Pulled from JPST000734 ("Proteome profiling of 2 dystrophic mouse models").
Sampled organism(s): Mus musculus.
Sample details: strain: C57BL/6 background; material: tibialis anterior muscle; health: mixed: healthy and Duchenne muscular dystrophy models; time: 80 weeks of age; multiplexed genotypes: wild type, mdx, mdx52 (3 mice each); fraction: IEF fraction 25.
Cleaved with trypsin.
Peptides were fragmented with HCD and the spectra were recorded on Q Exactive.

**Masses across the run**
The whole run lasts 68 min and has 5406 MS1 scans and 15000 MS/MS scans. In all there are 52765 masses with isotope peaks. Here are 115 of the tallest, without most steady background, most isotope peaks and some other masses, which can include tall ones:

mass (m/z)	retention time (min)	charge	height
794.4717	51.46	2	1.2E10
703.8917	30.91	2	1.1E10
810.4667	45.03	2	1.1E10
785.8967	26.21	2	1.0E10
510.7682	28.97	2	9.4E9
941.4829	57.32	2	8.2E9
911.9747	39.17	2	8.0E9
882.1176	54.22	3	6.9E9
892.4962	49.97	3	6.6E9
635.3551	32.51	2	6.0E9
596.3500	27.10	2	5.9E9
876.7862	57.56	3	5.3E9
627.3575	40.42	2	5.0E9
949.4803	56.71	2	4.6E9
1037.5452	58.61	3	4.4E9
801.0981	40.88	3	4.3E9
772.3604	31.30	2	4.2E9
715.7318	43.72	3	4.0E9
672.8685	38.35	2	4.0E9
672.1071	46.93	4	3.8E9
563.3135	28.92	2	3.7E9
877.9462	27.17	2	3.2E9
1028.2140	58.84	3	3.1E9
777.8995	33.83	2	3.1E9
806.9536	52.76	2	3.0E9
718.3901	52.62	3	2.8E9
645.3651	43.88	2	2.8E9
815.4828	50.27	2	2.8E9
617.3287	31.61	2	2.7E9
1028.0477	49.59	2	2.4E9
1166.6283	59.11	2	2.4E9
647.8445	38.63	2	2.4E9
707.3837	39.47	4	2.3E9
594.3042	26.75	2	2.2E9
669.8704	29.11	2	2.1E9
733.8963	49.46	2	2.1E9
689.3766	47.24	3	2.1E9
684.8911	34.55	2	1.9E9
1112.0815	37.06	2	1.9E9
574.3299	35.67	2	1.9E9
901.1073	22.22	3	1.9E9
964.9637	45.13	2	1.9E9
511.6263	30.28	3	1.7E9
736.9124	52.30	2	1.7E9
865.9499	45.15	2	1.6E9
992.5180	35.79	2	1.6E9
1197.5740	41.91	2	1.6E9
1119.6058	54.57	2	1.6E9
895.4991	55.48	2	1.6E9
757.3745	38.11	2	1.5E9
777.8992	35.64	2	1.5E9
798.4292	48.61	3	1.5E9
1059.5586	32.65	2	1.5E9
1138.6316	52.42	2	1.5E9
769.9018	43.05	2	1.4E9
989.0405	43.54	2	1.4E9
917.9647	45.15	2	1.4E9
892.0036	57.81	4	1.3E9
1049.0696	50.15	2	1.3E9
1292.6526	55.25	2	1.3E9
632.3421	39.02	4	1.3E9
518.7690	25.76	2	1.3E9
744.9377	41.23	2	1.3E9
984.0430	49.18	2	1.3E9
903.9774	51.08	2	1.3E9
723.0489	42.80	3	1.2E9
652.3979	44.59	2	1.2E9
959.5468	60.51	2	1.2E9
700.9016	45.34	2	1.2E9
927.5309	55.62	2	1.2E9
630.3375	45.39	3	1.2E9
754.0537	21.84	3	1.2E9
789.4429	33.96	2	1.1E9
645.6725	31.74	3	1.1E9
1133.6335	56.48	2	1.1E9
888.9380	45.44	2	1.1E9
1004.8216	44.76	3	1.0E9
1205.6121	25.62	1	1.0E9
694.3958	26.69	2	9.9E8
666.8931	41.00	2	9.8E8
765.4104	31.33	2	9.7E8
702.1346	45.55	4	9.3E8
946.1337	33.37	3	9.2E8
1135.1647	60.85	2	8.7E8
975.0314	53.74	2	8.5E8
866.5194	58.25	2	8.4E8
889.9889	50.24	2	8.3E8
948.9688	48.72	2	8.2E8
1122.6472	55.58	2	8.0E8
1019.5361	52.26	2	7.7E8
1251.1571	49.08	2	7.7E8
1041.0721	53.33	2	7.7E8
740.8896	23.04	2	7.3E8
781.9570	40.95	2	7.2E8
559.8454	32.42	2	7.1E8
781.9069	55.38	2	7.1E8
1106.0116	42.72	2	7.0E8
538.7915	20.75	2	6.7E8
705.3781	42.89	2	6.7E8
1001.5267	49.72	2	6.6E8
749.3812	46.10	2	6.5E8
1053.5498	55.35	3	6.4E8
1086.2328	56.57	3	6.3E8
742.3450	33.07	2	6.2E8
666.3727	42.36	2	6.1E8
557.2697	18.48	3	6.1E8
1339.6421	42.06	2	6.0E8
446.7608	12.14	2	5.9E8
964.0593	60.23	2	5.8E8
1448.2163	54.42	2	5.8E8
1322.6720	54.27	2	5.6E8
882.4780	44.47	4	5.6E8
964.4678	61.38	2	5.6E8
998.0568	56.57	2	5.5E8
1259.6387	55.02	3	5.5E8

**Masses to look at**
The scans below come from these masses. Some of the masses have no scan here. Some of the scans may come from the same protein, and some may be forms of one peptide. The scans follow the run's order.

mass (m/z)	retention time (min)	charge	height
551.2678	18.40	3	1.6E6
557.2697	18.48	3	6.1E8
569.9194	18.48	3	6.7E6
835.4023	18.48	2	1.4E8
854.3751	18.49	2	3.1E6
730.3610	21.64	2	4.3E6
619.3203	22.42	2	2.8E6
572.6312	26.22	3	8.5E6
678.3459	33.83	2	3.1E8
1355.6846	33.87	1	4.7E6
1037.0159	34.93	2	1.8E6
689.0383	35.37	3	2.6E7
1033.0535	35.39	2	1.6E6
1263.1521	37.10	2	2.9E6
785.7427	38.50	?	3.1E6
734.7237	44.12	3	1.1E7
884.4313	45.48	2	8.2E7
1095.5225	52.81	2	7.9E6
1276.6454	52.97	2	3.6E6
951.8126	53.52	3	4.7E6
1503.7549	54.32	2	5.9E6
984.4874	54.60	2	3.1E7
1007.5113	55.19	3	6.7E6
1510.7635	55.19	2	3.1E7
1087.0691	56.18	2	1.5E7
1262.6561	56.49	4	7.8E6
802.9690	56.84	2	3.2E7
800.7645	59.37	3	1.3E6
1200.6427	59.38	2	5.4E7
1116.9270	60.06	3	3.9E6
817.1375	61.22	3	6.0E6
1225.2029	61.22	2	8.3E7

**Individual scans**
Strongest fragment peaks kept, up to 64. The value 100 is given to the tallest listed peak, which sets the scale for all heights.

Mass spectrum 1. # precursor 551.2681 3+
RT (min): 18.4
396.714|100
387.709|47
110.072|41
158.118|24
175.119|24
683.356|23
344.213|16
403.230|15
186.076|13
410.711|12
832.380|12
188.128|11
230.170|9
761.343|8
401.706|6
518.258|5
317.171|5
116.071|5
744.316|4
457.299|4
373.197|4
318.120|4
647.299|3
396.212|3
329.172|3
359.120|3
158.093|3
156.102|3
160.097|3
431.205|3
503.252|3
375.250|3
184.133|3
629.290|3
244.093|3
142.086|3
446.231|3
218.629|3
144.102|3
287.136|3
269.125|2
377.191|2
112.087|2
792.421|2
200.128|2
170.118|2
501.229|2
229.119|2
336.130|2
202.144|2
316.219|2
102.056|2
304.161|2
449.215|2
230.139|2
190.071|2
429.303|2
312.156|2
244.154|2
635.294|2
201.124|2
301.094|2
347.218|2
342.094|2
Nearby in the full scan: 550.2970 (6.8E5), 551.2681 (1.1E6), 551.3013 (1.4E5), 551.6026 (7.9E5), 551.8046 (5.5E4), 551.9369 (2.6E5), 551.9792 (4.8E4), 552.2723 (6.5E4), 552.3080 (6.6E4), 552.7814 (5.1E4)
Fragment matches: 175.12 (y1), 304.16 (y2), 403.23 (y3), 518.26 (y4), 647.30 (y5), 761.34 (y6), 832.38 (y7), 344.21 (b1), 457.30 (b2), 683.36 (b4), 410.71 (b5 2+), 446.23 (b6 2+), 503.25 (b7 2+), 158.09 (y1-NH3), 287.14 (y2-NH3), 501.23 (y4-NH3), 629.29 (y5-H2O), 744.32 (y6-NH3), 401.71 (b5-H2O 2+), 316.22 (a1), 429.30 (a2), 359.12 (NED internal), 102.06 (immonium E), 110.07 (immonium H), 112.09 (immonium R-NH3), 230.17 (whole tag)
Sequence: (tmt)-NID(-h2o)EHANEDVER, 75%; (tmt)-NIDE(-h2o)HANEDVER, 15%
The site of the modification is ambiguous.
Protein: Ras-related protein Rab-10 (Rab10, P61027)

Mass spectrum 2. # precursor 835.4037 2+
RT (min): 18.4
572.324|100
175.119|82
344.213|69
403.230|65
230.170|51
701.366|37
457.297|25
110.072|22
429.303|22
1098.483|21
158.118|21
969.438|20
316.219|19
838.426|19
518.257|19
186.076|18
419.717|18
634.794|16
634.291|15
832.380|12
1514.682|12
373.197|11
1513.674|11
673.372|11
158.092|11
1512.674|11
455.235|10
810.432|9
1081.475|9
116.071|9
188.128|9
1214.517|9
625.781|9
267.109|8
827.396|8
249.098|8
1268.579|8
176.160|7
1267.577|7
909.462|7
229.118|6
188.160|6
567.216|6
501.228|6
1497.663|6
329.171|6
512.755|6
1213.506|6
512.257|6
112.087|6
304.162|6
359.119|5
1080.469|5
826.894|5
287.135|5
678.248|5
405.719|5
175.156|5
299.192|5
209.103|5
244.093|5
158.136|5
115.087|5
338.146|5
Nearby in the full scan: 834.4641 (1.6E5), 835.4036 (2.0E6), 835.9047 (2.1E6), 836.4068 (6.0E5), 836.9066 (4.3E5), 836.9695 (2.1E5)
Fragment matches: 175.12 (y1), 304.16 (y2), 403.23 (y3), 518.26 (y4), 832.38 (y7), 969.44 (y8), 1098.48 (y9), 1213.51 (y10), 344.21 (b1), 457.30 (b2), 572.32 (b3), 701.37 (b4), 838.43 (b5), 909.46 (b6), 455.24 (b6 2+), 512.26 (b7 2+), 1267.58 (b9), 634.29 (b9 2+), 158.09 (y1-NH3), 287.14 (y2-NH3), 501.23 (y4-NH3), 1080.47 (y9-H2O), 625.78 (b9-NH3 2+), 316.22 (a1), 429.30 (a2), 673.37 (a4), 810.43 (a5), 826.89 (precursor-NH3 2+), 209.10 (HA internal), 229.12 (ID internal), 244.09 (NE internal), 249.10 (EH-H2O internal), 267.11 (EH internal), 338.15 (EHA internal), 359.12 (NED internal), 110.07 (immonium H), 112.09 (immonium R-NH3), 230.17 (whole tag), 512.76 (b7 2+ isotope), 634.79 (b9 2+ isotope), 827.40 (precursor-NH3 2+ isotope), 1268.58 (b9 isotope)
Sequence: (tmt)-NIDEHANEDVER, 99%
Protein: Ras-related protein Rab-10 (Rab10, P61027)

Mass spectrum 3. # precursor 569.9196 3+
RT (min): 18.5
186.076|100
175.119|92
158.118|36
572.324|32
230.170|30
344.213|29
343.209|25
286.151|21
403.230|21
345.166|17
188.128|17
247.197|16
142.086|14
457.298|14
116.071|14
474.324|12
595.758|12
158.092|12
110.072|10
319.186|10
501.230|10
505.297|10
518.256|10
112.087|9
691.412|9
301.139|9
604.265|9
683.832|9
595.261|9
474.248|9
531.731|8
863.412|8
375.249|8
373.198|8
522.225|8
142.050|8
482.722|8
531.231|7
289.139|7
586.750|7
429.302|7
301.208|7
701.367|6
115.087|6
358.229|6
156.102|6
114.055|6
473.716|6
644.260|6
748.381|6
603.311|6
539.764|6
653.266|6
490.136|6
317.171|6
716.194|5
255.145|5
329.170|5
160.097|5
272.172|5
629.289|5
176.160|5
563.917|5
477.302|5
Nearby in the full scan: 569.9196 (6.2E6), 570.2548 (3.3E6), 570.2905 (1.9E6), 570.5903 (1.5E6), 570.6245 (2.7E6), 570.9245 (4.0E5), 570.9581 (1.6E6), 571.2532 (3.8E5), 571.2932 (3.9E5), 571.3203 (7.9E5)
Relative to scan 2, this peptide measures about 37.94 Da heavier. The peaks in common include that scan's b1, b2, b3, b4, y1, y3 and y4. Moved by the same mass, divided by the ion's charge: scan 2's b9 2+ to 653.27.
Fragment matches: 175.12 (y1), 403.23 (y3), 518.26 (y4), 344.21 (b1), 457.30 (b2), 572.32 (b3), 701.37 (b4), 653.27 (b9 2+), 158.09 (y1-NH3), 286.15 (y2-H2O), 501.23 (y4-NH3), 586.75 (b8-H2O 2+), 644.26 (b9-H2O 2+), 429.30 (a2), 563.92 (precursor-H2O 3+), 490.14 (HANE(ca) internal), 110.07 (immonium H), 112.09 (immonium R-NH3), 230.17 (whole tag)
Sequence: (tmt)-NIDEHANEDVER and a calcium ion in place of two protons (+37.947 Da), position not fixed by the fragments, 90%
Protein: Ras-related protein Rab-10 (Rab10, P61027)

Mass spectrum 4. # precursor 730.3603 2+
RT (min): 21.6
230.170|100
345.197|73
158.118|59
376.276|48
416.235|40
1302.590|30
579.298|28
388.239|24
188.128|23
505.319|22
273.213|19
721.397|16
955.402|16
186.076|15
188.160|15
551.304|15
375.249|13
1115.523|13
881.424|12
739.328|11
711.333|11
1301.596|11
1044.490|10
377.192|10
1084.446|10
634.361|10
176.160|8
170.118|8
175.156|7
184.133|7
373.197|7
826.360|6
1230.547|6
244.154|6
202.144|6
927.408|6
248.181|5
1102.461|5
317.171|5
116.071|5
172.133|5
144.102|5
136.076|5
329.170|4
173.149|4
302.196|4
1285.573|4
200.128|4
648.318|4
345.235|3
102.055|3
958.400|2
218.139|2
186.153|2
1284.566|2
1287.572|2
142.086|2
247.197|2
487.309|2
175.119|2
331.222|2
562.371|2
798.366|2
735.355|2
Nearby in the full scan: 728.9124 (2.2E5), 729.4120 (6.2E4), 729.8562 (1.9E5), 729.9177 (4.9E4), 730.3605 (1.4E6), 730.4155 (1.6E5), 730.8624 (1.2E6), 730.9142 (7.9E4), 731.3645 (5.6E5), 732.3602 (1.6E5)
Fragment matches: 376.28 (y1), 505.32 (y2), 634.36 (y3), 721.40 (y4), 881.42 (y5), 1044.49 (y6), 1115.52 (y7), 345.20 (b1), 416.24 (b2), 579.30 (b3), 739.33 (b4), 826.36 (b5), 955.40 (b6), 1084.45 (b7), 487.31 (y2-H2O), 388.24 (a2), 551.30 (a3), 711.33 (a4), 798.37 (a5), 927.41 (a6), 102.06 (immonium E), 136.08 (immonium Y), 230.17 (whole tag)
Sequence: (tmt)-DAYC(cam)SEEK(tmt), 99%
Protein: Microtubule-associated protein 1B (Map1b, P14873)

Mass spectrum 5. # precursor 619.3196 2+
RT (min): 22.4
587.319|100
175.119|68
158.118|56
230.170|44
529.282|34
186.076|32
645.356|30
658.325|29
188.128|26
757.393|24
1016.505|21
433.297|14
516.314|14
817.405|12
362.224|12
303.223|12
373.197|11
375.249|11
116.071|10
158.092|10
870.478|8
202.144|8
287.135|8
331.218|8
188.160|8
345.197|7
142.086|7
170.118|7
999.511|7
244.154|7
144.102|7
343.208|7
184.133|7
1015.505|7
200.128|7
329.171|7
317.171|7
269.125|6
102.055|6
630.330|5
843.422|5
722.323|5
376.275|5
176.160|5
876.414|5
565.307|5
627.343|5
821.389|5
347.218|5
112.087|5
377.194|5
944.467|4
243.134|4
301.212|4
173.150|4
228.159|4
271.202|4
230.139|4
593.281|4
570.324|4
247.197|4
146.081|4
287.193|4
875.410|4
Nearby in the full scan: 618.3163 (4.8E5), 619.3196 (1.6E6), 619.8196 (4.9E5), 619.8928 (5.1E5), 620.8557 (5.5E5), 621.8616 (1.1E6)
Fragment matches: 175.12 (y1), 516.31 (y4), 645.36 (y5), 331.22 (b1), 593.28 (b3), 722.32 (b4), 821.39 (b5), 158.09 (y1-NH3), 287.14 (y2-NH3), 627.34 (y5-H2O), 843.42 (y7-CH4SO), 529.28 (b3-CH4SO), 658.33 (b4-CH4SO), 757.39 (b5-CH4SO), 870.48 (b6-CH4SO), 303.22 (a1), 587.32 (precursor-CH4SO 2+), 102.06 (immonium E), 112.09 (immonium R-NH3), 230.17 (whole tag)
Sequence: (tmt)-TM(ox)DEVIER, 99%
Protein: Retinal dehydrogenase 2 (Aldh1a2, Q62148)

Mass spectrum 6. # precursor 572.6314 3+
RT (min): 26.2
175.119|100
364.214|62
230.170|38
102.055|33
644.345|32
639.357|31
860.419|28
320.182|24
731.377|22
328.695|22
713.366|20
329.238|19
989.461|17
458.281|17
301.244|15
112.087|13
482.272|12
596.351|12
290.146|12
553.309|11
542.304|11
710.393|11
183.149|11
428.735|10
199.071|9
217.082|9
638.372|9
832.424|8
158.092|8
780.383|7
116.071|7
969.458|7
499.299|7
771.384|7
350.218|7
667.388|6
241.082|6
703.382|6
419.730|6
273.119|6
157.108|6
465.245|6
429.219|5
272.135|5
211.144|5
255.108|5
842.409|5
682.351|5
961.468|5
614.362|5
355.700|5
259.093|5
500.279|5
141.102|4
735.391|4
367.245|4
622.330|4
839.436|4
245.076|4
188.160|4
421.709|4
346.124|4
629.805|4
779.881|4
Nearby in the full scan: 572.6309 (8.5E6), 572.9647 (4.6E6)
Fragment matches: 175.12 (y1), 290.15 (y2), 328.70 (y5 2+), 364.21 (y6 2+), 428.74 (y7 2+), 629.81 (y11 2+), 329.24 (b1), 458.28 (b2), 644.35 (b4), 731.38 (b5), 860.42 (b6), 989.46 (b7), 771.38 (b12 2+), 157.11 (y1-H2O), 158.09 (y1-NH3), 272.14 (y2-H2O), 273.12 (y2-NH3), 429.22 (y3-NH3), 542.30 (y4-NH3), 638.37 (y5-H2O), 639.36 (y5-NH3), 320.18 (y5-NH3 2+), 710.39 (y6-NH3), 355.70 (y6-NH3 2+), 839.44 (y7-NH3), 419.73 (y7-H2O 2+), 713.37 (b5-H2O), 842.41 (b6-H2O), 301.24 (a1), 703.38 (a5), 832.42 (a6), 961.47 (a7), 183.15 (PL-CO internal), 199.07 (SE-H2O internal), 211.14 (PL internal), 217.08 (SE internal), 241.08 (EE-H2O internal), 245.08 (ED internal), 259.09 (EE internal), 346.12 (SEE internal), 367.25 (PLR internal), 482.27 (PLRD internal), 102.06 (immonium E), 112.09 (immonium R-NH3), 230.17 (whole tag)
Sequence: (tmt)-VEDASEEAPLRDR, 99%
Protein: Sarcalumenin (Srl, Q7TQ48)

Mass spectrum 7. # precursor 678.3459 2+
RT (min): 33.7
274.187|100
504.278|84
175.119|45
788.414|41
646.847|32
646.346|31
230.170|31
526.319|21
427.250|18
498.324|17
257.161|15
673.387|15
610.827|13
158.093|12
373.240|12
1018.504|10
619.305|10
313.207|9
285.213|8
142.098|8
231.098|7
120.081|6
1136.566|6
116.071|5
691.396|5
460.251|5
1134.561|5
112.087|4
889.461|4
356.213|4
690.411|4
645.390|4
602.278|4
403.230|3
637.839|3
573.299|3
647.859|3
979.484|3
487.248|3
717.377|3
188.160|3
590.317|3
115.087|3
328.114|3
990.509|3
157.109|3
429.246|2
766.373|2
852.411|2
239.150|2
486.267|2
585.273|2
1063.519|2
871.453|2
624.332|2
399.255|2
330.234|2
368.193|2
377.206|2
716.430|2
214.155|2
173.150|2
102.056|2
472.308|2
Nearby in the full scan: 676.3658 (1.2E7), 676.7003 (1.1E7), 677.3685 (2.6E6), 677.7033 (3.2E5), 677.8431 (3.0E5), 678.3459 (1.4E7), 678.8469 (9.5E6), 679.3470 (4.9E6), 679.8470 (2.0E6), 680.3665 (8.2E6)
Fragment matches: 175.12 (y1), 274.19 (y2), 403.23 (y3), 504.28 (y4), 619.31 (y5), 766.37 (y6), 979.48 (y8), 377.21 (b1), 590.32 (b3), 852.41 (b5), 157.11 (y1-H2O), 158.09 (y1-NH3), 257.16 (y2-NH3), 486.27 (y4-H2O), 487.25 (y4-NH3), 602.28 (y5-NH3), 427.25 (b2-CH4SO), 526.32 (b3-CH4SO), 673.39 (b4-CH4SO), 788.41 (b5-CH4SO), 889.46 (b6-CH4SO), 1018.50 (b7-CH4SO), 646.35 (precursor-CH4SO 2+), 231.10 (TE internal), 102.06 (immonium E), 112.09 (immonium R-NH3), 120.08 (immonium F), 230.17 (whole tag), 646.85 (precursor-CH4SO 2+ isotope)
Sequence: (tmt)-M(ox)NVFN(deam)TEVR, 99%
Protein: Sarcoplasmic/endoplasmic reticulum calcium ATPase 1 (Atp2a1, Q8R429)

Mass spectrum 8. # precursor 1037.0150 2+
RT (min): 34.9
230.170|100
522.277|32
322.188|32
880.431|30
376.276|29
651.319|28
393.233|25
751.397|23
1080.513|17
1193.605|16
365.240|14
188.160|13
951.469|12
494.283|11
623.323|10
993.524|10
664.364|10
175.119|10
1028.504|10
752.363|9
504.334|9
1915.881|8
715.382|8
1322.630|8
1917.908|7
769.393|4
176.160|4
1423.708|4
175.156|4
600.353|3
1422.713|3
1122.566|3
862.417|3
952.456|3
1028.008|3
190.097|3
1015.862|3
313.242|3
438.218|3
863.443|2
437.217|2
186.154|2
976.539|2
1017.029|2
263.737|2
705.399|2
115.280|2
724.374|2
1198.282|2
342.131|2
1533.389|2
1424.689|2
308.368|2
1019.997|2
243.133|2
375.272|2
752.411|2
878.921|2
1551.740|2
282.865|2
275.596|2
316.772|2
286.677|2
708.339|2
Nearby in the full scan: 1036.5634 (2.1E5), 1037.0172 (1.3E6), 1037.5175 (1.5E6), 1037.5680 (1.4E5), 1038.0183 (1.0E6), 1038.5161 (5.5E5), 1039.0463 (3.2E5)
Fragment matches: 376.28 (y1), 504.33 (y2), 664.36 (y3), 751.40 (y4), 993.52 (y6), 1122.57 (y7), 1422.71 (y10), 1551.74 (y11), 393.23 (b1), 522.28 (b2), 651.32 (b3), 752.36 (b4), 880.43 (b5), 951.47 (b6), 1080.51 (b7), 1322.63 (b9), 862.42 (b5-H2O), 365.24 (a1), 494.28 (a2), 623.32 (a3), 724.37 (a4), 1028.01 (precursor-H2O 2+), 1028.50 (precursor-NH3 2+), 243.13 (EL internal), 230.17 (whole tag), 1423.71 (y10 isotope)
Sequence: (tmt)-YEETQAELESC(cam)QK(tmt), 99%
Protein: Myosin-8 (Myh8, P13542)

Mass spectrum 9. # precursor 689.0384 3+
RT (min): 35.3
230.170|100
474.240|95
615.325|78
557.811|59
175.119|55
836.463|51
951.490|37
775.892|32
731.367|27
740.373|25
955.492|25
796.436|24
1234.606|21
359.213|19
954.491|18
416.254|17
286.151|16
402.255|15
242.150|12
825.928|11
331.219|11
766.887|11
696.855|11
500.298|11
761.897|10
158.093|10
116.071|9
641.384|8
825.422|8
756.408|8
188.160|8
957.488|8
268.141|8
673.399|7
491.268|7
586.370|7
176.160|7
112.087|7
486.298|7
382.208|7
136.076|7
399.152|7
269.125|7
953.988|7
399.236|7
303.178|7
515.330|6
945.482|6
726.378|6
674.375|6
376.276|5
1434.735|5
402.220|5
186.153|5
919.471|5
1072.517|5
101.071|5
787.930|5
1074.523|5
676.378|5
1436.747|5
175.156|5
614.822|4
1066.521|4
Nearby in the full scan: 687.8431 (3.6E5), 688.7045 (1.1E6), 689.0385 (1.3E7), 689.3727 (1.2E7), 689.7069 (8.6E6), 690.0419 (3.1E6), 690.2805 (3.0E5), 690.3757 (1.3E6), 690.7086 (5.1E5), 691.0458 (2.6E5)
Fragment matches: 175.12 (y1), 303.18 (y2), 515.33 (y4), 586.37 (y5), 673.40 (y6), 836.46 (y7), 951.49 (y8), 1066.52 (y9), 1234.61 (y11), 796.44 (y12 2+), 359.21 (b1), 474.24 (b2), 500.30 (b5 2+), 557.81 (b6 2+), 615.33 (b7 2+), 696.86 (b8 2+), 740.37 (b9 2+), 775.89 (b10 2+), 825.42 (b11 2+), 158.09 (y1-NH3), 286.15 (y2-NH3), 399.24 (y3-NH3), 787.93 (y12-NH3 2+), 731.37 (b9-H2O 2+), 766.89 (b10-H2O 2+), 331.22 (a1), 242.15 (LQ internal), 399.15 (PADD internal), 641.38 (DK(tmt)PA internal), 101.07 (immonium Q), 112.09 (immonium R-NH3), 136.08 (immonium Y), 230.17 (whole tag), 825.93 (b11 2+ isotope)
Sequence: (tmt)-EDK(tmt)PADDYSAVLQR, 99%
Protein: Sarcalumenin (Srl, Q7TQ48)

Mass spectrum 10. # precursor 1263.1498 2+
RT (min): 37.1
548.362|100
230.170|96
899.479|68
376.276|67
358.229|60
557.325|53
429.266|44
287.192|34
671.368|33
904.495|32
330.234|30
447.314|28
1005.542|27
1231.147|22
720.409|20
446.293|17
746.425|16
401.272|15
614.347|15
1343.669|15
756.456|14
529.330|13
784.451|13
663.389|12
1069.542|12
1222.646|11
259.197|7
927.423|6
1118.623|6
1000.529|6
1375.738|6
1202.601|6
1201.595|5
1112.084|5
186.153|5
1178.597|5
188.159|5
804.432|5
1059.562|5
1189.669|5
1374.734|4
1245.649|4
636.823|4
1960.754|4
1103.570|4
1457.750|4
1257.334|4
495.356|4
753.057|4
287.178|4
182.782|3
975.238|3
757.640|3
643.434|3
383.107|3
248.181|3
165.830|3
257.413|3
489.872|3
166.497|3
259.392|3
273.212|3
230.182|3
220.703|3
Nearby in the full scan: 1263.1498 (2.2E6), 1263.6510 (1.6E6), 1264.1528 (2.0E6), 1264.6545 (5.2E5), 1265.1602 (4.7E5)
Fragment matches: 376.28 (y1), 447.31 (y2), 548.36 (y3), 663.39 (y4), 1069.54 (y8), 287.19 (b1), 358.23 (b2), 429.27 (b3), 557.33 (b4), 614.35 (b5), 671.37 (b6), 784.45 (b7), 899.48 (b8), 1000.53 (b9), 1201.60 (b11), 1343.67 (b13), 746.43 (y5-CH4SO), 904.50 (y7-CH4SO), 1005.54 (y8-CH4SO), 1118.62 (y9-CH4SO), 1189.67 (y10-CH4SO), 259.20 (a1), 330.23 (a2), 401.27 (a3), 529.33 (a4), 756.46 (a7), 1231.15 (precursor-CH4SO 2+), 230.17 (whole tag), 1202.60 (b11 isotope)
Sequence: (tmt)-GAAQGGLDTSNAALTGTM(ox)DTAK(tmt), 99%
Protein: Perilipin-4 (Plin4, O88492)

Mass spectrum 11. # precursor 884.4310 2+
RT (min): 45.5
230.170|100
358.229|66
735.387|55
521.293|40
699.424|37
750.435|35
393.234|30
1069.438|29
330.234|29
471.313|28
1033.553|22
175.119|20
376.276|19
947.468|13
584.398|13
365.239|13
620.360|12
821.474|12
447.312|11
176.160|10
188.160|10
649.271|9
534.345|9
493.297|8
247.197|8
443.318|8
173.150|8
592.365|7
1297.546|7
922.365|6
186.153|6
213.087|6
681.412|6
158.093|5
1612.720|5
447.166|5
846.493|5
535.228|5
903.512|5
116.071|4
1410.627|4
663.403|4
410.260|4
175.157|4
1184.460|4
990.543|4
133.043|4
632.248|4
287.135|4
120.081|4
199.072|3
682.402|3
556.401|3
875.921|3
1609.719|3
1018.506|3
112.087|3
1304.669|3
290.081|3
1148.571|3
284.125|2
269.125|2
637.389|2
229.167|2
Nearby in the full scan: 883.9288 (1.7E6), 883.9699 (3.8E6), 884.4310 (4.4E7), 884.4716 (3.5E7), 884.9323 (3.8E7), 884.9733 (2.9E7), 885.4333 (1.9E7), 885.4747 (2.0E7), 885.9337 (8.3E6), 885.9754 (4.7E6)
Fragment matches: 175.12 (y1), 535.23 (y4), 649.27 (y5), 922.37 (y8), 1069.44 (y9), 1184.46 (y10), 1297.55 (y11), 1410.63 (y12), 358.23 (b1), 471.31 (b2), 584.40 (b3), 699.42 (b4), 846.49 (b5), 903.51 (b6), 990.54 (b7), 1304.67 (b10), 158.09 (y1-NH3), 287.14 (y2-NH3), 447.17 (y3-NH3), 632.25 (y5-NH3), 681.41 (b4-H2O), 682.40 (b4-NH3), 330.23 (a1), 443.32 (a2), 556.40 (a3), 875.92 (precursor-NH3 2+), 112.09 (immonium R-NH3), 120.08 (immonium F), 133.04 (immonium C(cam)), 230.17 (whole tag)
Sequence: (tmt)-QLLDFGSENAC(cam)ER, 99%
Protein: [Pyruvate dehydrogenase (acetyl-transferring)] kinase isozyme 4, mitochondrial (Pdk4, O70571)

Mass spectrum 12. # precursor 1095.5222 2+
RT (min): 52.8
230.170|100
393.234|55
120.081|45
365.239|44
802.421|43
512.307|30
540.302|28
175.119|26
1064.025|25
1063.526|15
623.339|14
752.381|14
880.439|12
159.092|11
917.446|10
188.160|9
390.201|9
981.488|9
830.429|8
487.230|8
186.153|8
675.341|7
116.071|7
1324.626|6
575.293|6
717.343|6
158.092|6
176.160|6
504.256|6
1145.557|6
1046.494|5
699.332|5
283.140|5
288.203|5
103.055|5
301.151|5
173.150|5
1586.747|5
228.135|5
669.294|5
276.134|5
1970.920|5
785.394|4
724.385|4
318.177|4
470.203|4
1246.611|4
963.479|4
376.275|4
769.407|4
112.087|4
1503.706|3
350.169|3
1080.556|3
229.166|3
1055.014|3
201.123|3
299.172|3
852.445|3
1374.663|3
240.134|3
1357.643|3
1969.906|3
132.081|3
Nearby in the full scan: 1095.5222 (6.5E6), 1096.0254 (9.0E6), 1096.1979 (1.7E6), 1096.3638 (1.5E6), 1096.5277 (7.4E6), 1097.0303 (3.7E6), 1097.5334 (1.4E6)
Fragment matches: 175.12 (y1), 318.18 (y2), 504.26 (y3), 575.29 (y4), 802.42 (y6), 917.45 (y7), 1046.49 (y8), 1145.56 (y9), 1246.61 (y10), 1374.66 (y11), 1503.71 (y12), 393.23 (b1), 540.30 (b2), 158.09 (y1-NH3), 301.15 (y2-NH3), 487.23 (y3-NH3), 785.39 (y6-NH3), 1357.64 (y11-NH3), 1586.75 (y13-CH4SO), 623.34 (b3-CH4SO), 752.38 (b4-CH4SO), 880.44 (b5-CH4SO), 981.49 (b6-CH4SO), 1080.56 (b7-CH4SO), 1324.63 (b9-CH4SO), 365.24 (a1), 512.31 (a2), 1063.53 (precursor-CH4SO 2+), 201.12 (TV internal), 228.14 (NL internal), 299.17 (NLA internal), 112.09 (immonium R-NH3), 120.08 (immonium F), 159.09 (immonium W), 230.17 (whole tag), 1064.03 (precursor-CH4SO 2+ isotope)
Sequence: (tmt)-YFM(ox)EQTVEDNLAWE(me)R, 90%
Protein: Myomesin 2 (Myom2, Q14BI5)

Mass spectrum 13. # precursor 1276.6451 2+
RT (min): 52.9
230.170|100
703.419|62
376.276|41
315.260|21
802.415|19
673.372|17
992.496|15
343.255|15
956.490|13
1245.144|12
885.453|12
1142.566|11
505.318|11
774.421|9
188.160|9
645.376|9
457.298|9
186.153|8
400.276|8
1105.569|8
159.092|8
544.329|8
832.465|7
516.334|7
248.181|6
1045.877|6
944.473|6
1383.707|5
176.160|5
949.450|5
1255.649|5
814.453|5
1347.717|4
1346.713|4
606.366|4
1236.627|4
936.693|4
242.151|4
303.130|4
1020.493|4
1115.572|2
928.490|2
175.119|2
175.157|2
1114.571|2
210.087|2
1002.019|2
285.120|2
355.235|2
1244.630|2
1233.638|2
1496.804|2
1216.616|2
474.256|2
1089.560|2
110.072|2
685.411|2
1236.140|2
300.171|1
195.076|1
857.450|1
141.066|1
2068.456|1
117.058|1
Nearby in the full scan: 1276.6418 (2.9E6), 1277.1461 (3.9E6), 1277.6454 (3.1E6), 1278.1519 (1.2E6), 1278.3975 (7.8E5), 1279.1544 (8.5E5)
Fragment matches: 376.28 (y1), 505.32 (y2), 606.37 (y3), 703.42 (y4), 832.47 (y5), 992.50 (y6), 1105.57 (y7), 1233.64 (y8), 1346.71 (y9), 343.26 (b1), 400.28 (b2), 457.30 (b3), 544.33 (b4), 673.37 (b5), 802.42 (b6), 949.45 (b7), 1020.49 (b8), 685.41 (y4-H2O), 814.45 (y5-H2O), 1216.62 (y8-NH3), 885.45 (b7-CH4SO), 956.49 (b8-CH4SO), 1142.57 (b9-CH4SO), 1255.65 (b10-CH4SO), 1383.71 (b11-CH4SO), 1496.80 (b12-CH4SO), 315.26 (a1), 516.33 (a4), 645.38 (a5), 774.42 (a6), 242.15 (LQ internal), 300.17 (WL internal), 355.24 (LQI internal), 159.09 (immonium W), 230.17 (whole tag), 1347.72 (y9 isotope)
Sequence: (tmt)-IGGSEEM(ox)AWLQIC(cam)EPTEK(tmt), 99%
Protein: Myomesin 2 (Myom2, Q14BI5)

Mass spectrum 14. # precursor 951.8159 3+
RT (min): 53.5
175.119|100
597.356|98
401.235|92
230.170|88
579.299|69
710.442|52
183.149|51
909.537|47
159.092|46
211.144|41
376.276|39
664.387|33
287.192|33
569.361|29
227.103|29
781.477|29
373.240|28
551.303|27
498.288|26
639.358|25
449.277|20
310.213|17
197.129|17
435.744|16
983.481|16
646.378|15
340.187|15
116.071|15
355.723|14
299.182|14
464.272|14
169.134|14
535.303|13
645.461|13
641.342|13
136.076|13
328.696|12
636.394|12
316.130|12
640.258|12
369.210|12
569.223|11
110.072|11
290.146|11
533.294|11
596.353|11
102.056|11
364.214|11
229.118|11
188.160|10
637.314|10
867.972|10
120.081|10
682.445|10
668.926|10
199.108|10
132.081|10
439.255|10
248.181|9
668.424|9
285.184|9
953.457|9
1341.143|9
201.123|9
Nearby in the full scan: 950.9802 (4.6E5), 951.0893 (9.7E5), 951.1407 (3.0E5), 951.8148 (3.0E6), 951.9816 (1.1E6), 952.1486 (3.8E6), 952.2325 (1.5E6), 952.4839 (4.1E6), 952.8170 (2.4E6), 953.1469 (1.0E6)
Against scan 6, the neutral mass is about 1137.55 Da heavier. Recurring here: that scan's y1, y2, y5 2+ and y6 2+.
Fragment matches: 175.12 (y1), 290.15 (y2), 328.70 (y5 2+), 364.21 (y6 2+), 435.74 (y7 2+), 579.30 (y10 2+), 287.19 (b1), 401.24 (b2), 498.29 (b3), 597.36 (b4), 710.44 (b5), 781.48 (b6), 909.54 (b7), 639.36 (y5-NH3), 373.24 (a2), 569.36 (a4), 682.45 (a5), 169.13 (PV-CO internal), 183.15 (PL-CO internal), 197.13 (PV internal), 201.12 (EV-CO internal), 211.14 (PL internal), 229.12 (EV internal), 310.21 (PVI internal), 316.13 (WE internal), 102.06 (immonium E), 159.09 (immonium W), 230.17 (whole tag)
Sequence: (tmt)-GNPVIAQWEEVEDASEE(me)APLRDR, 65%; (tmt)-GNPVIAQWEEVEDASE(me)EAPLRDR, 20%
The site of the modification is ambiguous.
Protein: a variant or close relative of Sarcalumenin (Srl, Q7TQ48)

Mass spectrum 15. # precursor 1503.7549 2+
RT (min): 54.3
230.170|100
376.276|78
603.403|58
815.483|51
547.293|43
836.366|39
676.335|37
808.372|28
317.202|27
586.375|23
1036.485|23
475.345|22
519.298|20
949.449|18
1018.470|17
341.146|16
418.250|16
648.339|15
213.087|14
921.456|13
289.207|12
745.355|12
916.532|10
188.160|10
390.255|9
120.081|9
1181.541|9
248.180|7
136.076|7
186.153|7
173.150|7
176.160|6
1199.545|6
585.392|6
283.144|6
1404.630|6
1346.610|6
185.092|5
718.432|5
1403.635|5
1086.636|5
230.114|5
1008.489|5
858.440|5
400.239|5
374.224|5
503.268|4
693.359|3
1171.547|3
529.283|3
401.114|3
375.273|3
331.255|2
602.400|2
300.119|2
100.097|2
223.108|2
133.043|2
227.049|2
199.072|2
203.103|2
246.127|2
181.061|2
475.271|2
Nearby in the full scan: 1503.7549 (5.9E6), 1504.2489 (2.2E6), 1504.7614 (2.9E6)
Fragment matches: 376.28 (y1), 475.35 (y2), 603.40 (y3), 718.43 (y4), 815.48 (y5), 916.53 (y6), 1086.64 (y8), 317.20 (b1), 418.25 (b2), 547.29 (b3), 676.34 (b4), 836.37 (b5), 949.45 (b6), 1036.49 (b7), 1199.55 (b8), 1346.61 (b9), 1403.64 (b10), 585.39 (y3-H2O), 586.38 (y3-NH3), 400.24 (b2-H2O), 529.28 (b3-H2O), 1018.47 (b7-H2O), 1181.54 (b8-H2O), 289.21 (a1), 390.26 (a2), 519.30 (a3), 648.34 (a4), 808.37 (a5), 921.46 (a6), 1008.49 (a7), 1171.55 (a8), 185.09 (PD-CO internal), 203.10 (TT internal), 213.09 (PD internal), 341.15 (PDQ internal), 120.08 (immonium F), 133.04 (immonium C(cam)), 136.08 (immonium Y), 230.17 (whole tag), 1404.63 (b10 isotope)
Sequence: (tmt)-STEEC(cam)LSYFGVSETTGLTPDQVK(tmt), 99%
Protein: Sarcoplasmic/endoplasmic reticulum calcium ATPase 1 (Atp2a1, Q8R429)

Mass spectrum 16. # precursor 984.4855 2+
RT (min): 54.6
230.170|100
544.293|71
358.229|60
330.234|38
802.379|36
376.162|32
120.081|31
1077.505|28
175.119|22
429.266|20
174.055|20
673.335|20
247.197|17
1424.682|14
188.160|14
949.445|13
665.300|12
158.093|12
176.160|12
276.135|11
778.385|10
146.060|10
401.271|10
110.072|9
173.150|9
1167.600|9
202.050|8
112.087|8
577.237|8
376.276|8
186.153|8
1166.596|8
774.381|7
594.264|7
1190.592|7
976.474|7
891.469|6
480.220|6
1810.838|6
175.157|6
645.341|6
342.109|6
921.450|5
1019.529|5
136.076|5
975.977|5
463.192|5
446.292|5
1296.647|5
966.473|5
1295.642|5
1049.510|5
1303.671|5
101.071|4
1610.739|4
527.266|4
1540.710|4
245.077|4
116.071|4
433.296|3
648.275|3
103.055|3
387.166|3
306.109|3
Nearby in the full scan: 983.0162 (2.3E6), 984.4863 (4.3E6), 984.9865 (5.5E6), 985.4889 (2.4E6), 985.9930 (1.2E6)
Fragment matches: 175.12 (y1), 480.22 (y3), 594.26 (y4), 665.30 (y5), 778.39 (y6), 891.47 (y7), 1019.53 (y8), 1166.60 (y9), 1295.64 (y10), 1424.68 (y11), 1610.74 (y13), 358.23 (b1), 429.27 (b2), 544.29 (b3), 673.34 (b4), 802.38 (b5), 949.45 (b6), 1077.51 (b7), 1190.59 (b8), 1303.67 (b9), 158.09 (y1-NH3), 376.16 (y2-NH3), 463.19 (y3-NH3), 577.24 (y4-NH3), 648.28 (y5-NH3), 527.27 (b3-NH3), 330.23 (a1), 401.27 (a2), 645.34 (a4), 774.38 (a5), 921.45 (a6), 1049.51 (a7), 975.98 (precursor-NH3 2+), 245.08 (DE internal), 276.14 (FQ internal), 306.11 (SW(diox) internal), 101.07 (immonium Q), 112.09 (immonium R-NH3), 120.08 (immonium F), 230.17 (whole tag), 976.47 (precursor-NH3 2+ isotope), 1167.60 (y9 isotope), 1296.65 (y10 isotope)
Sequence: (tmt)-QADEEFQILANSW(diox)R, 90%
Protein: Dolichyl-diphosphooligosaccharide--protein glycosyltransferase subunit MAGT1 (Magt1, Q9CQY5)

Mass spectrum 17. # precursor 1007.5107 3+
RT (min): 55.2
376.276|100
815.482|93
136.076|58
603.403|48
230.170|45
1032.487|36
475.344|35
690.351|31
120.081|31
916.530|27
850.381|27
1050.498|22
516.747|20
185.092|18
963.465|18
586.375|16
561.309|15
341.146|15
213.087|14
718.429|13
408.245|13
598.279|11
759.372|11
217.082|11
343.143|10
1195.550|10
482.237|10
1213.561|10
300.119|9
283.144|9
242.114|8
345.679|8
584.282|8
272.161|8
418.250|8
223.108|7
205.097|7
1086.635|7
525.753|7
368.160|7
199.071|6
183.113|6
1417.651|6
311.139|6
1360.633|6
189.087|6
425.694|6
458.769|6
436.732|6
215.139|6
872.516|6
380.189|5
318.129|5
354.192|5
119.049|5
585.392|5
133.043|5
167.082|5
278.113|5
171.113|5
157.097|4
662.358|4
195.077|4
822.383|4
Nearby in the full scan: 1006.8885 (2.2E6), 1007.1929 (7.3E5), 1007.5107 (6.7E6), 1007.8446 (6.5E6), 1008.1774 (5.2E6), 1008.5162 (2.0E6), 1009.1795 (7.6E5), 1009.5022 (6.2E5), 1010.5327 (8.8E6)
Relative to scan 15, this peptide measures about 14.02 Da heavier. Recurring here: that scan's b2, y1, y2, y3, y4, y5, y6 and y8. Shifted by that mass: scan 15's b3 to 561.31, b4 to 690.35, b5 to 850.38, b6 to 963.47, b7 to 1050.50.
Fragment matches: 376.28 (y1), 475.34 (y2), 603.40 (y3), 718.43 (y4), 815.48 (y5), 408.25 (y5 2+), 916.53 (y6), 458.77 (y6 2+), 1086.64 (y8), 418.25 (b2), 561.31 (b3), 690.35 (b4), 850.38 (b5), 963.47 (b6), 1050.50 (b7), 1213.56 (b8), 1360.63 (b9), 1417.65 (b10), 585.39 (y3-H2O), 586.38 (y3-NH3), 1032.49 (b7-H2O), 1195.55 (b8-H2O), 662.36 (a4), 822.38 (a5), 157.10 (GV internal), 171.11 (GL internal), 185.09 (PD-CO internal), 189.09 (SE-CO internal), 199.07 (SE-H2O internal), 205.10 (FG internal), 213.09 (PD internal), 215.14 (LT internal), 217.08 (SE internal), 272.16 (TGL internal), 283.14 (YF-CO internal), 300.12 (SET-H2O internal), 311.14 (YF internal), 318.13 (SET internal), 341.15 (PDQ internal), 368.16 (YFG internal), 120.08 (immonium F), 133.04 (immonium C(cam)), 136.08 (immonium Y), 230.17 (whole tag)
Sequence: (tmt)-STE(me)EC(cam)LSYFGVSETTGLTPDQVK(tmt), 85%
Protein: Sarcoplasmic/endoplasmic reticulum calcium ATPase 1 (Atp2a1, Q8R429)

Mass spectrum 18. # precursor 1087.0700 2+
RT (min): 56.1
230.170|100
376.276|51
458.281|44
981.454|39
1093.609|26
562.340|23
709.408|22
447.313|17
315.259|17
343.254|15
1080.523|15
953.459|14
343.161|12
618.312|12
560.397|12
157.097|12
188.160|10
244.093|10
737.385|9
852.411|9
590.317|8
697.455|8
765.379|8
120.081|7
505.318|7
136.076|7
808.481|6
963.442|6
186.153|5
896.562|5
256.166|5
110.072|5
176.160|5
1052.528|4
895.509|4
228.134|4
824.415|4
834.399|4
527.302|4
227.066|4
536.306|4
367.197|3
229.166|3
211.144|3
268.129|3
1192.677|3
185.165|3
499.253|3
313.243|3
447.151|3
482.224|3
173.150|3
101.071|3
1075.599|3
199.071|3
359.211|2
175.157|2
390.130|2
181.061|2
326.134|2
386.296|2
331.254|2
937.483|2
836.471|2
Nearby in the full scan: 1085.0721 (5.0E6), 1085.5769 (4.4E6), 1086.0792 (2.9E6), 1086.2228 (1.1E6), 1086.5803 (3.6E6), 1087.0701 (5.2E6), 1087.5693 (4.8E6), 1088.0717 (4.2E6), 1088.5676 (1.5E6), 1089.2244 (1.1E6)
Fragment matches: 376.28 (y1), 505.32 (y2), 562.34 (y3), 709.41 (y4), 808.48 (y5), 895.51 (y6), 1093.61 (y8), 1192.68 (y9), 343.25 (b1), 458.28 (b2), 618.31 (b3), 765.38 (b4), 852.41 (b5), 981.45 (b6), 1080.52 (b7), 1075.60 (y8-H2O), 834.40 (b5-H2O), 963.44 (b6-H2O), 315.26 (a1), 590.32 (a3), 737.39 (a4), 824.42 (a5), 953.46 (a6), 1052.53 (a7), 120.08 (immonium F), 230.17 (whole tag)
Sequence: (tmt)-IDC(cam)FSEVPTSVFGEK(tmt), 99%
Protein: Nucleolar protein 56 (Nop56, Q9D6Z1)

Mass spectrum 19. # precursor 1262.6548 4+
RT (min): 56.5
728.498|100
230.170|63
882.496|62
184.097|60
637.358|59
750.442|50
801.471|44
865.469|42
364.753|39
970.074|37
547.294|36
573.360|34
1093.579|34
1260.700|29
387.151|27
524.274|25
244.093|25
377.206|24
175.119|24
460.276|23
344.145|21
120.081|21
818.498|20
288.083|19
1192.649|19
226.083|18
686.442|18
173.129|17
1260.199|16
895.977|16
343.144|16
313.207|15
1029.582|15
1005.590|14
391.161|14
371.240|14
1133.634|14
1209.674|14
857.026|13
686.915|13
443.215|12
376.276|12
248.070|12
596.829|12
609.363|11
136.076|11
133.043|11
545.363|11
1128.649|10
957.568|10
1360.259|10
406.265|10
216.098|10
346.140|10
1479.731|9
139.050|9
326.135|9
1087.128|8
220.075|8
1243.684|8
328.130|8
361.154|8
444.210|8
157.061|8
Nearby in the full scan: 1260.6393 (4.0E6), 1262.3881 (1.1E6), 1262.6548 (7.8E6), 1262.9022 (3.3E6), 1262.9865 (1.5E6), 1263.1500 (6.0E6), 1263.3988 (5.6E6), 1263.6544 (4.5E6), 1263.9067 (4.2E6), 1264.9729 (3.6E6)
Fragment matches: 175.12 (y1), 371.24 (y3), 728.50 (y4), 364.75 (y4 2+), 957.57 (y6), 857.03 (y11 2+), 970.07 (y13 2+), 1005.59 (y14 2+), 1087.13 (y15 2+), 1209.67 (y18 2+), 1260.20 (y19 2+), 1360.26 (y21 2+), 377.21 (b1), 524.27 (b2), 637.36 (b3), 750.44 (b4), 865.47 (b5), 1093.58 (b6), 547.29 (b6 2+), 1192.65 (b7), 596.83 (b7 2+), 1479.73 (b10), 1128.65 (y16-H2O 2+), 460.28 (b2-CH4SO), 573.36 (b3-CH4SO), 686.44 (b4-CH4SO), 801.47 (b5-CH4SO), 1029.58 (b6-CH4SO), 1243.68 (b8-CH4SO), 609.36 (a3), 216.10 (NE-CO internal), 220.08 (C(cam)S-CO internal), 226.08 (NE-H2O internal), 244.09 (NE internal), 248.07 (C(cam)S internal), 288.08 (DGD internal), 343.14 (C(cam)SL-H2O internal), 344.15 (DK(succ) internal), 361.15 (C(cam)SL internal), 387.15 (VDGD internal), 391.16 (NEF internal), 443.22 (DK(succ)V internal), 444.21 (SLNE internal), 120.08 (immonium F), 133.04 (immonium C(cam)), 136.08 (immonium Y), 230.17 (whole tag), 1260.70 (y19 2+ isotope)
Sequence: (tmt)-M(ox)FIIDK(succ)VDGDVC(cam)SLNEFSITGSTYAPEGEVLK(tmt)NDK(tmt)PVR, 90%
Protein: Sarcoplasmic/endoplasmic reticulum calcium ATPase 1 (Atp2a1, Q8R429)

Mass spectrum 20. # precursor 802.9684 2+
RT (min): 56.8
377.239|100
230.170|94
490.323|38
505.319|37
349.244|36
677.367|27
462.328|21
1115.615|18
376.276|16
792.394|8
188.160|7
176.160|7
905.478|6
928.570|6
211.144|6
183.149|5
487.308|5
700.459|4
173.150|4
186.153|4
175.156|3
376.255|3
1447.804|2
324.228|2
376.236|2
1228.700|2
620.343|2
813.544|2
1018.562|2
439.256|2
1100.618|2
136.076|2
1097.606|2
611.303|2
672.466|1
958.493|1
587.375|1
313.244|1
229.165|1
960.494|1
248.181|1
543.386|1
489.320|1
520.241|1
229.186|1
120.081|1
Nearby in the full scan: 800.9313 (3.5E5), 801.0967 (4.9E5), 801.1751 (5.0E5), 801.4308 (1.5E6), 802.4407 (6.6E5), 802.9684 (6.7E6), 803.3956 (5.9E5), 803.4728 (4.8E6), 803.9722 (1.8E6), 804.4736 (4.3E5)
Fragment matches: 376.28 (y1), 505.32 (y2), 620.34 (y3), 677.37 (y4), 792.39 (y5), 905.48 (y6), 1018.56 (y7), 1115.62 (y8), 1228.70 (y9), 377.24 (b1), 490.32 (b2), 587.38 (b3), 700.46 (b4), 813.54 (b5), 928.57 (b6), 1100.62 (b8), 487.31 (y2-H2O), 1097.61 (y8-H2O), 349.24 (a1), 462.33 (a2), 672.47 (a4), 183.15 (IP-CO internal), 211.14 (IP internal), 324.23 (IPL internal), 439.26 (PLLD internal), 611.30 (PLLDGD internal), 120.08 (immonium F), 230.17 (whole tag)
Sequence: (tmt)-FIPLLDGDEK(tmt), 99%
Protein: Microtubule-associated protein 4 (Map4, P27546)

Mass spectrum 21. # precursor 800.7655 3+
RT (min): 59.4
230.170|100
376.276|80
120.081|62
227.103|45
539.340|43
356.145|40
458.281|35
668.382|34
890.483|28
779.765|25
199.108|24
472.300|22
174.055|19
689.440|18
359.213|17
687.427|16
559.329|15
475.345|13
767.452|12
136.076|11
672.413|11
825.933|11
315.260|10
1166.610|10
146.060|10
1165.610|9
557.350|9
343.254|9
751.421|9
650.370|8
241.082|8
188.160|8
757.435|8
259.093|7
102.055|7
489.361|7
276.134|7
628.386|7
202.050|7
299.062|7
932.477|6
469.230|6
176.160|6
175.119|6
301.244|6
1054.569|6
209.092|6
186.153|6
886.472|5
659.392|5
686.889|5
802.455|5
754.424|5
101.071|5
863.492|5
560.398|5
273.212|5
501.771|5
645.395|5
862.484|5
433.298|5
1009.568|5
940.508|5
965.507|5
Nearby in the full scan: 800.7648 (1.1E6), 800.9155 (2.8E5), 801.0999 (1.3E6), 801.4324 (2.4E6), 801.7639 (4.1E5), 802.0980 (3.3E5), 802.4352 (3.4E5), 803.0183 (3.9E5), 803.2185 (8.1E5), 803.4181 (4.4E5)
Fragment matches: 376.28 (y1), 539.34 (y2), 668.38 (y3), 767.45 (y4), 1009.57 (y6), 359.21 (b1), 472.30 (b2), 559.33 (b3), 672.41 (b4), 890.48 (b5), 1165.61 (b7), 650.37 (y3-H2O), 862.48 (a5), 356.15 (PEE internal), 469.23 (PEEL internal), 101.07 (immonium Q), 102.06 (immonium E), 120.08 (immonium F), 136.08 (immonium Y), 230.17 (whole tag), 863.49 (a5 isotope), 1166.61 (b7 isotope)
Sequence: (tmt)-EISLW(diox)FQPEELVEYK(tmt), 90%
Protein: Nucleoside diphosphate kinase A (Nme1, P15532)

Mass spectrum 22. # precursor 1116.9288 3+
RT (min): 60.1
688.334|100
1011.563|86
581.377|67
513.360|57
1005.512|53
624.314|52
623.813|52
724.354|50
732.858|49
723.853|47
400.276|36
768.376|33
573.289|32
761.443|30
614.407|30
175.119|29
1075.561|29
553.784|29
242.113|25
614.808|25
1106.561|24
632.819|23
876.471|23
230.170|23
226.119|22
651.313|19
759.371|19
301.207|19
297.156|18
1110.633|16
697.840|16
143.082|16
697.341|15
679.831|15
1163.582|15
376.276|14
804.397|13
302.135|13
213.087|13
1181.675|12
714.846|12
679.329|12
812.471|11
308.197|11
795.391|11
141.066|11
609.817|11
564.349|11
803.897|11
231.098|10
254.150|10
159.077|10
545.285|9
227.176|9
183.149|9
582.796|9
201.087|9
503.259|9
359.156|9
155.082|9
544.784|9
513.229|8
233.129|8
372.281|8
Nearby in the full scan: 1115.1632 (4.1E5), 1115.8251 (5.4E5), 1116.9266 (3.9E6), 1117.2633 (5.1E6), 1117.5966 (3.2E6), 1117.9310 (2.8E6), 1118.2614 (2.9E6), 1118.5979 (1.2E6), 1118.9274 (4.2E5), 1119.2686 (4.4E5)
Fragment matches: 175.12 (y1), 581.38 (y5), 1075.56 (y9), 301.21 (b1), 400.28 (b2), 513.36 (b3), 614.41 (b4), 761.44 (b5), 876.47 (b6), 1005.51 (b7), 1106.56 (b8), 1163.58 (b9), 564.35 (y5-NH3), 1011.56 (y9-CH4SO), 1110.63 (y10-CH4SO), 1181.68 (y11-CH4SO), 812.47 (b6-CH4SO), 372.28 (a2), 302.14 (TEA internal), 308.20 (PPI internal), 359.16 (GTEA internal), 230.17 (whole tag)
Sequence: (tmt)-AVLTM(ox)DETGTEAAAATVLLAVPYSM(ox)PPIVR, 90%
Protein: a variant or close relative of Alpha-1-antitrypsin 1-1 (Serpina1a, P07758)

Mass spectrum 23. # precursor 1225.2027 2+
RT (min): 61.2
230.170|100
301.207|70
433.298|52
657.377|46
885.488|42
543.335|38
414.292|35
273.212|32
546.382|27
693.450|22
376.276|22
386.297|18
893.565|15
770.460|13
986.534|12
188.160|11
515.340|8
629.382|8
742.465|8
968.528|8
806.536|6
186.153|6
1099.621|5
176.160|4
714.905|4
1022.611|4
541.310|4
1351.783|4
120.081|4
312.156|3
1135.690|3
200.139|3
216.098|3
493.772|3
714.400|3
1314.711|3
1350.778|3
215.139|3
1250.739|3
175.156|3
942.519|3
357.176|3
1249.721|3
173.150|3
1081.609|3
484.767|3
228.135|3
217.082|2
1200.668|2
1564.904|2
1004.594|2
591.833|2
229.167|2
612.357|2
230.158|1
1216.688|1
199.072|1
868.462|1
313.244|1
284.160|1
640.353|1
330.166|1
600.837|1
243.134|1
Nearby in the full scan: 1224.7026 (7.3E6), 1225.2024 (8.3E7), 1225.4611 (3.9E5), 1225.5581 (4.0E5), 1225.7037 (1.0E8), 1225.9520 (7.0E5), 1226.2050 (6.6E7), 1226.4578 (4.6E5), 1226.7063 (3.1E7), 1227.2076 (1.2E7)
Fragment matches: 376.28 (y1), 433.30 (y2), 546.38 (y3), 693.45 (y4), 806.54 (y5), 893.57 (y6), 1022.61 (y7), 1135.69 (y8), 1350.78 (y10), 1564.90 (y12), 301.21 (b1), 414.29 (b2), 543.34 (b3), 657.38 (b4), 770.46 (b5), 885.49 (b6), 986.53 (b7), 1099.62 (b8), 1200.67 (b9), 1314.71 (b10), 1004.59 (y7-H2O), 640.35 (b4-NH3), 868.46 (b6-NH3), 968.53 (b7-H2O), 1081.61 (b8-H2O), 273.21 (a1), 386.30 (a2), 515.34 (a3), 629.38 (a4), 742.47 (a5), 1216.69 (precursor-NH3 2+), 199.07 (DT-H2O internal), 200.14 (NI-CO internal), 215.14 (TL internal), 216.10 (TN internal), 217.08 (DT internal), 228.14 (NI internal), 243.13 (IE internal), 312.16 (IDT-H2O internal), 330.17 (IDT internal), 357.18 (IEN internal), 120.08 (immonium F), 230.17 (whole tag), 1351.78 (y10 isotope)
Sequence: (tmt)-AIENIDTLTNLESLFLGK(tmt), 99%
Protein: Protein phosphatase 1 regulatory subunit 7 (Ppp1r7, Q3UM45)

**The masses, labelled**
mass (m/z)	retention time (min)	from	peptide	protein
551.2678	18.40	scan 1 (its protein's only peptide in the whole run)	(tmt)-NID(-h2o)EHANEDVER (site uncertain)	Rab10 (rests on one peptide)
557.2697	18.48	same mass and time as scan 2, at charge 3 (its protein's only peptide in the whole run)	(tmt)-NIDEHANEDVER	Rab10 (rests on one peptide)
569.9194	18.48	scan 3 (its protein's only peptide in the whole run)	(tmt)-NIDEHANEDVER, carrying a calcium ion in place of two protons (+37.947 Da) at an undetermined site	Rab10 (rests on one peptide)
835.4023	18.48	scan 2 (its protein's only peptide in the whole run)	(tmt)-NIDEHANEDVER	Rab10 (rests on one peptide)
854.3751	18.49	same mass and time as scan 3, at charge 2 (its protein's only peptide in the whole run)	(tmt)-NIDEHANEDVER, carrying a calcium ion in place of two protons (+37.947 Da) at an undetermined site	Rab10 (rests on one peptide)
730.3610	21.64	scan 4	(tmt)-DAYC(cam)SEEK(tmt)	Map1b
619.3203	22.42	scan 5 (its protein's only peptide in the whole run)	(tmt)-TM(ox)DEVIER	Aldh1a2 (rests on one peptide)
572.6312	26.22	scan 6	(tmt)-VEDASEEAPLRDR	Srl
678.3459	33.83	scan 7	(tmt)-M(ox)NVFN(deam)TEVR	Atp2a1
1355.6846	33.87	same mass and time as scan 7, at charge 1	(tmt)-M(ox)NVFN(deam)TEVR	Atp2a1
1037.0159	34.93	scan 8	(tmt)-YEETQAELESC(cam)QK(tmt)	Myh8
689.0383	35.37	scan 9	(tmt)-EDK(tmt)PADDYSAVLQR	Srl
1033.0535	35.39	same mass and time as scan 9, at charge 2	(tmt)-EDK(tmt)PADDYSAVLQR	Srl
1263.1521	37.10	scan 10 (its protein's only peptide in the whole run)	(tmt)-GAAQGGLDTSNAALTGTM(ox)DTAK(tmt)	Plin4 (rests on one peptide)
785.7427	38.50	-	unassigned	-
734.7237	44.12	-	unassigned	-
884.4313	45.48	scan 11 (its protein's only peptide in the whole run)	(tmt)-QLLDFGSENAC(cam)ER	Pdk4 (rests on one peptide)
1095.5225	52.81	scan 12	(tmt)-YFM(ox)EQTVEDNLAWE(me)R	Myom2
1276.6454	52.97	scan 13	(tmt)-IGGSEEM(ox)AWLQIC(cam)EPTEK(tmt)	Myom2
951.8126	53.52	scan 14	(tmt)-GNPVIAQWEEVEDASEE(me)APLRDR (site uncertain)	a variant or close relative of Srl
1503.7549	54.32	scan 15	(tmt)-STEEC(cam)LSYFGVSETTGLTPDQVK(tmt)	Atp2a1
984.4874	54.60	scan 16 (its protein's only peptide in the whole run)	(tmt)-QADEEFQILANSW(diox)R	Magt1 (rests on one peptide)
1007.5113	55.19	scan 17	(tmt)-STE(me)EC(cam)LSYFGVSETTGLTPDQVK(tmt)	Atp2a1
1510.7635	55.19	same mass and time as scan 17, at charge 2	(tmt)-STE(me)EC(cam)LSYFGVSETTGLTPDQVK(tmt)	Atp2a1
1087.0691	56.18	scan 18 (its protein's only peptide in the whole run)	(tmt)-IDC(cam)FSEVPTSVFGEK(tmt)	Nop56 (rests on one peptide)
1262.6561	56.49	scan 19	(tmt)-M(ox)FIIDK(succ)VDGDVC(cam)SLNEFSITGSTYAPEGEVLK(tmt)NDK(tmt)PVR	Atp2a1
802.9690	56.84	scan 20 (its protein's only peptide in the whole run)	(tmt)-FIPLLDGDEK(tmt)	Map4 (rests on one peptide)
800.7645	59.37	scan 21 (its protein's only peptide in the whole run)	(tmt)-EISLW(diox)FQPEELVEYK(tmt)	Nme1 (rests on one peptide)
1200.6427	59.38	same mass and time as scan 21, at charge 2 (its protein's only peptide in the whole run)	(tmt)-EISLW(diox)FQPEELVEYK(tmt)	Nme1 (rests on one peptide)
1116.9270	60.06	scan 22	(tmt)-AVLTM(ox)DETGTEAAAATVLLAVPYSM(ox)PPIVR	a variant or close relative of Serpina1a
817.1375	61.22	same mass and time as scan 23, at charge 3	(tmt)-AIENIDTLTNLESLFLGK(tmt)	Ppp1r7
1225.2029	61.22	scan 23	(tmt)-AIENIDTLTNLESLFLGK(tmt)	Ppp1r7

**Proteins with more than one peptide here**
- Scans 6, 9 and 14: 3 peptides of Sarcalumenin (Srl, Q7TQ48) or of its close relatives.
- Scans 7, 15, 17 and 19: 3 peptides of Sarcoplasmic/endoplasmic reticulum calcium ATPase 1 (Atp2a1, Q8R429). These scans cover residues 8-30, 366-403 and 452-460 of its 994 residues.
- Scans 12 and 13: 2 peptides of Myomesin 2 (Myom2, Q14BI5). These scans cover residues 129-143 and 1279-1296 of its 1463 residues.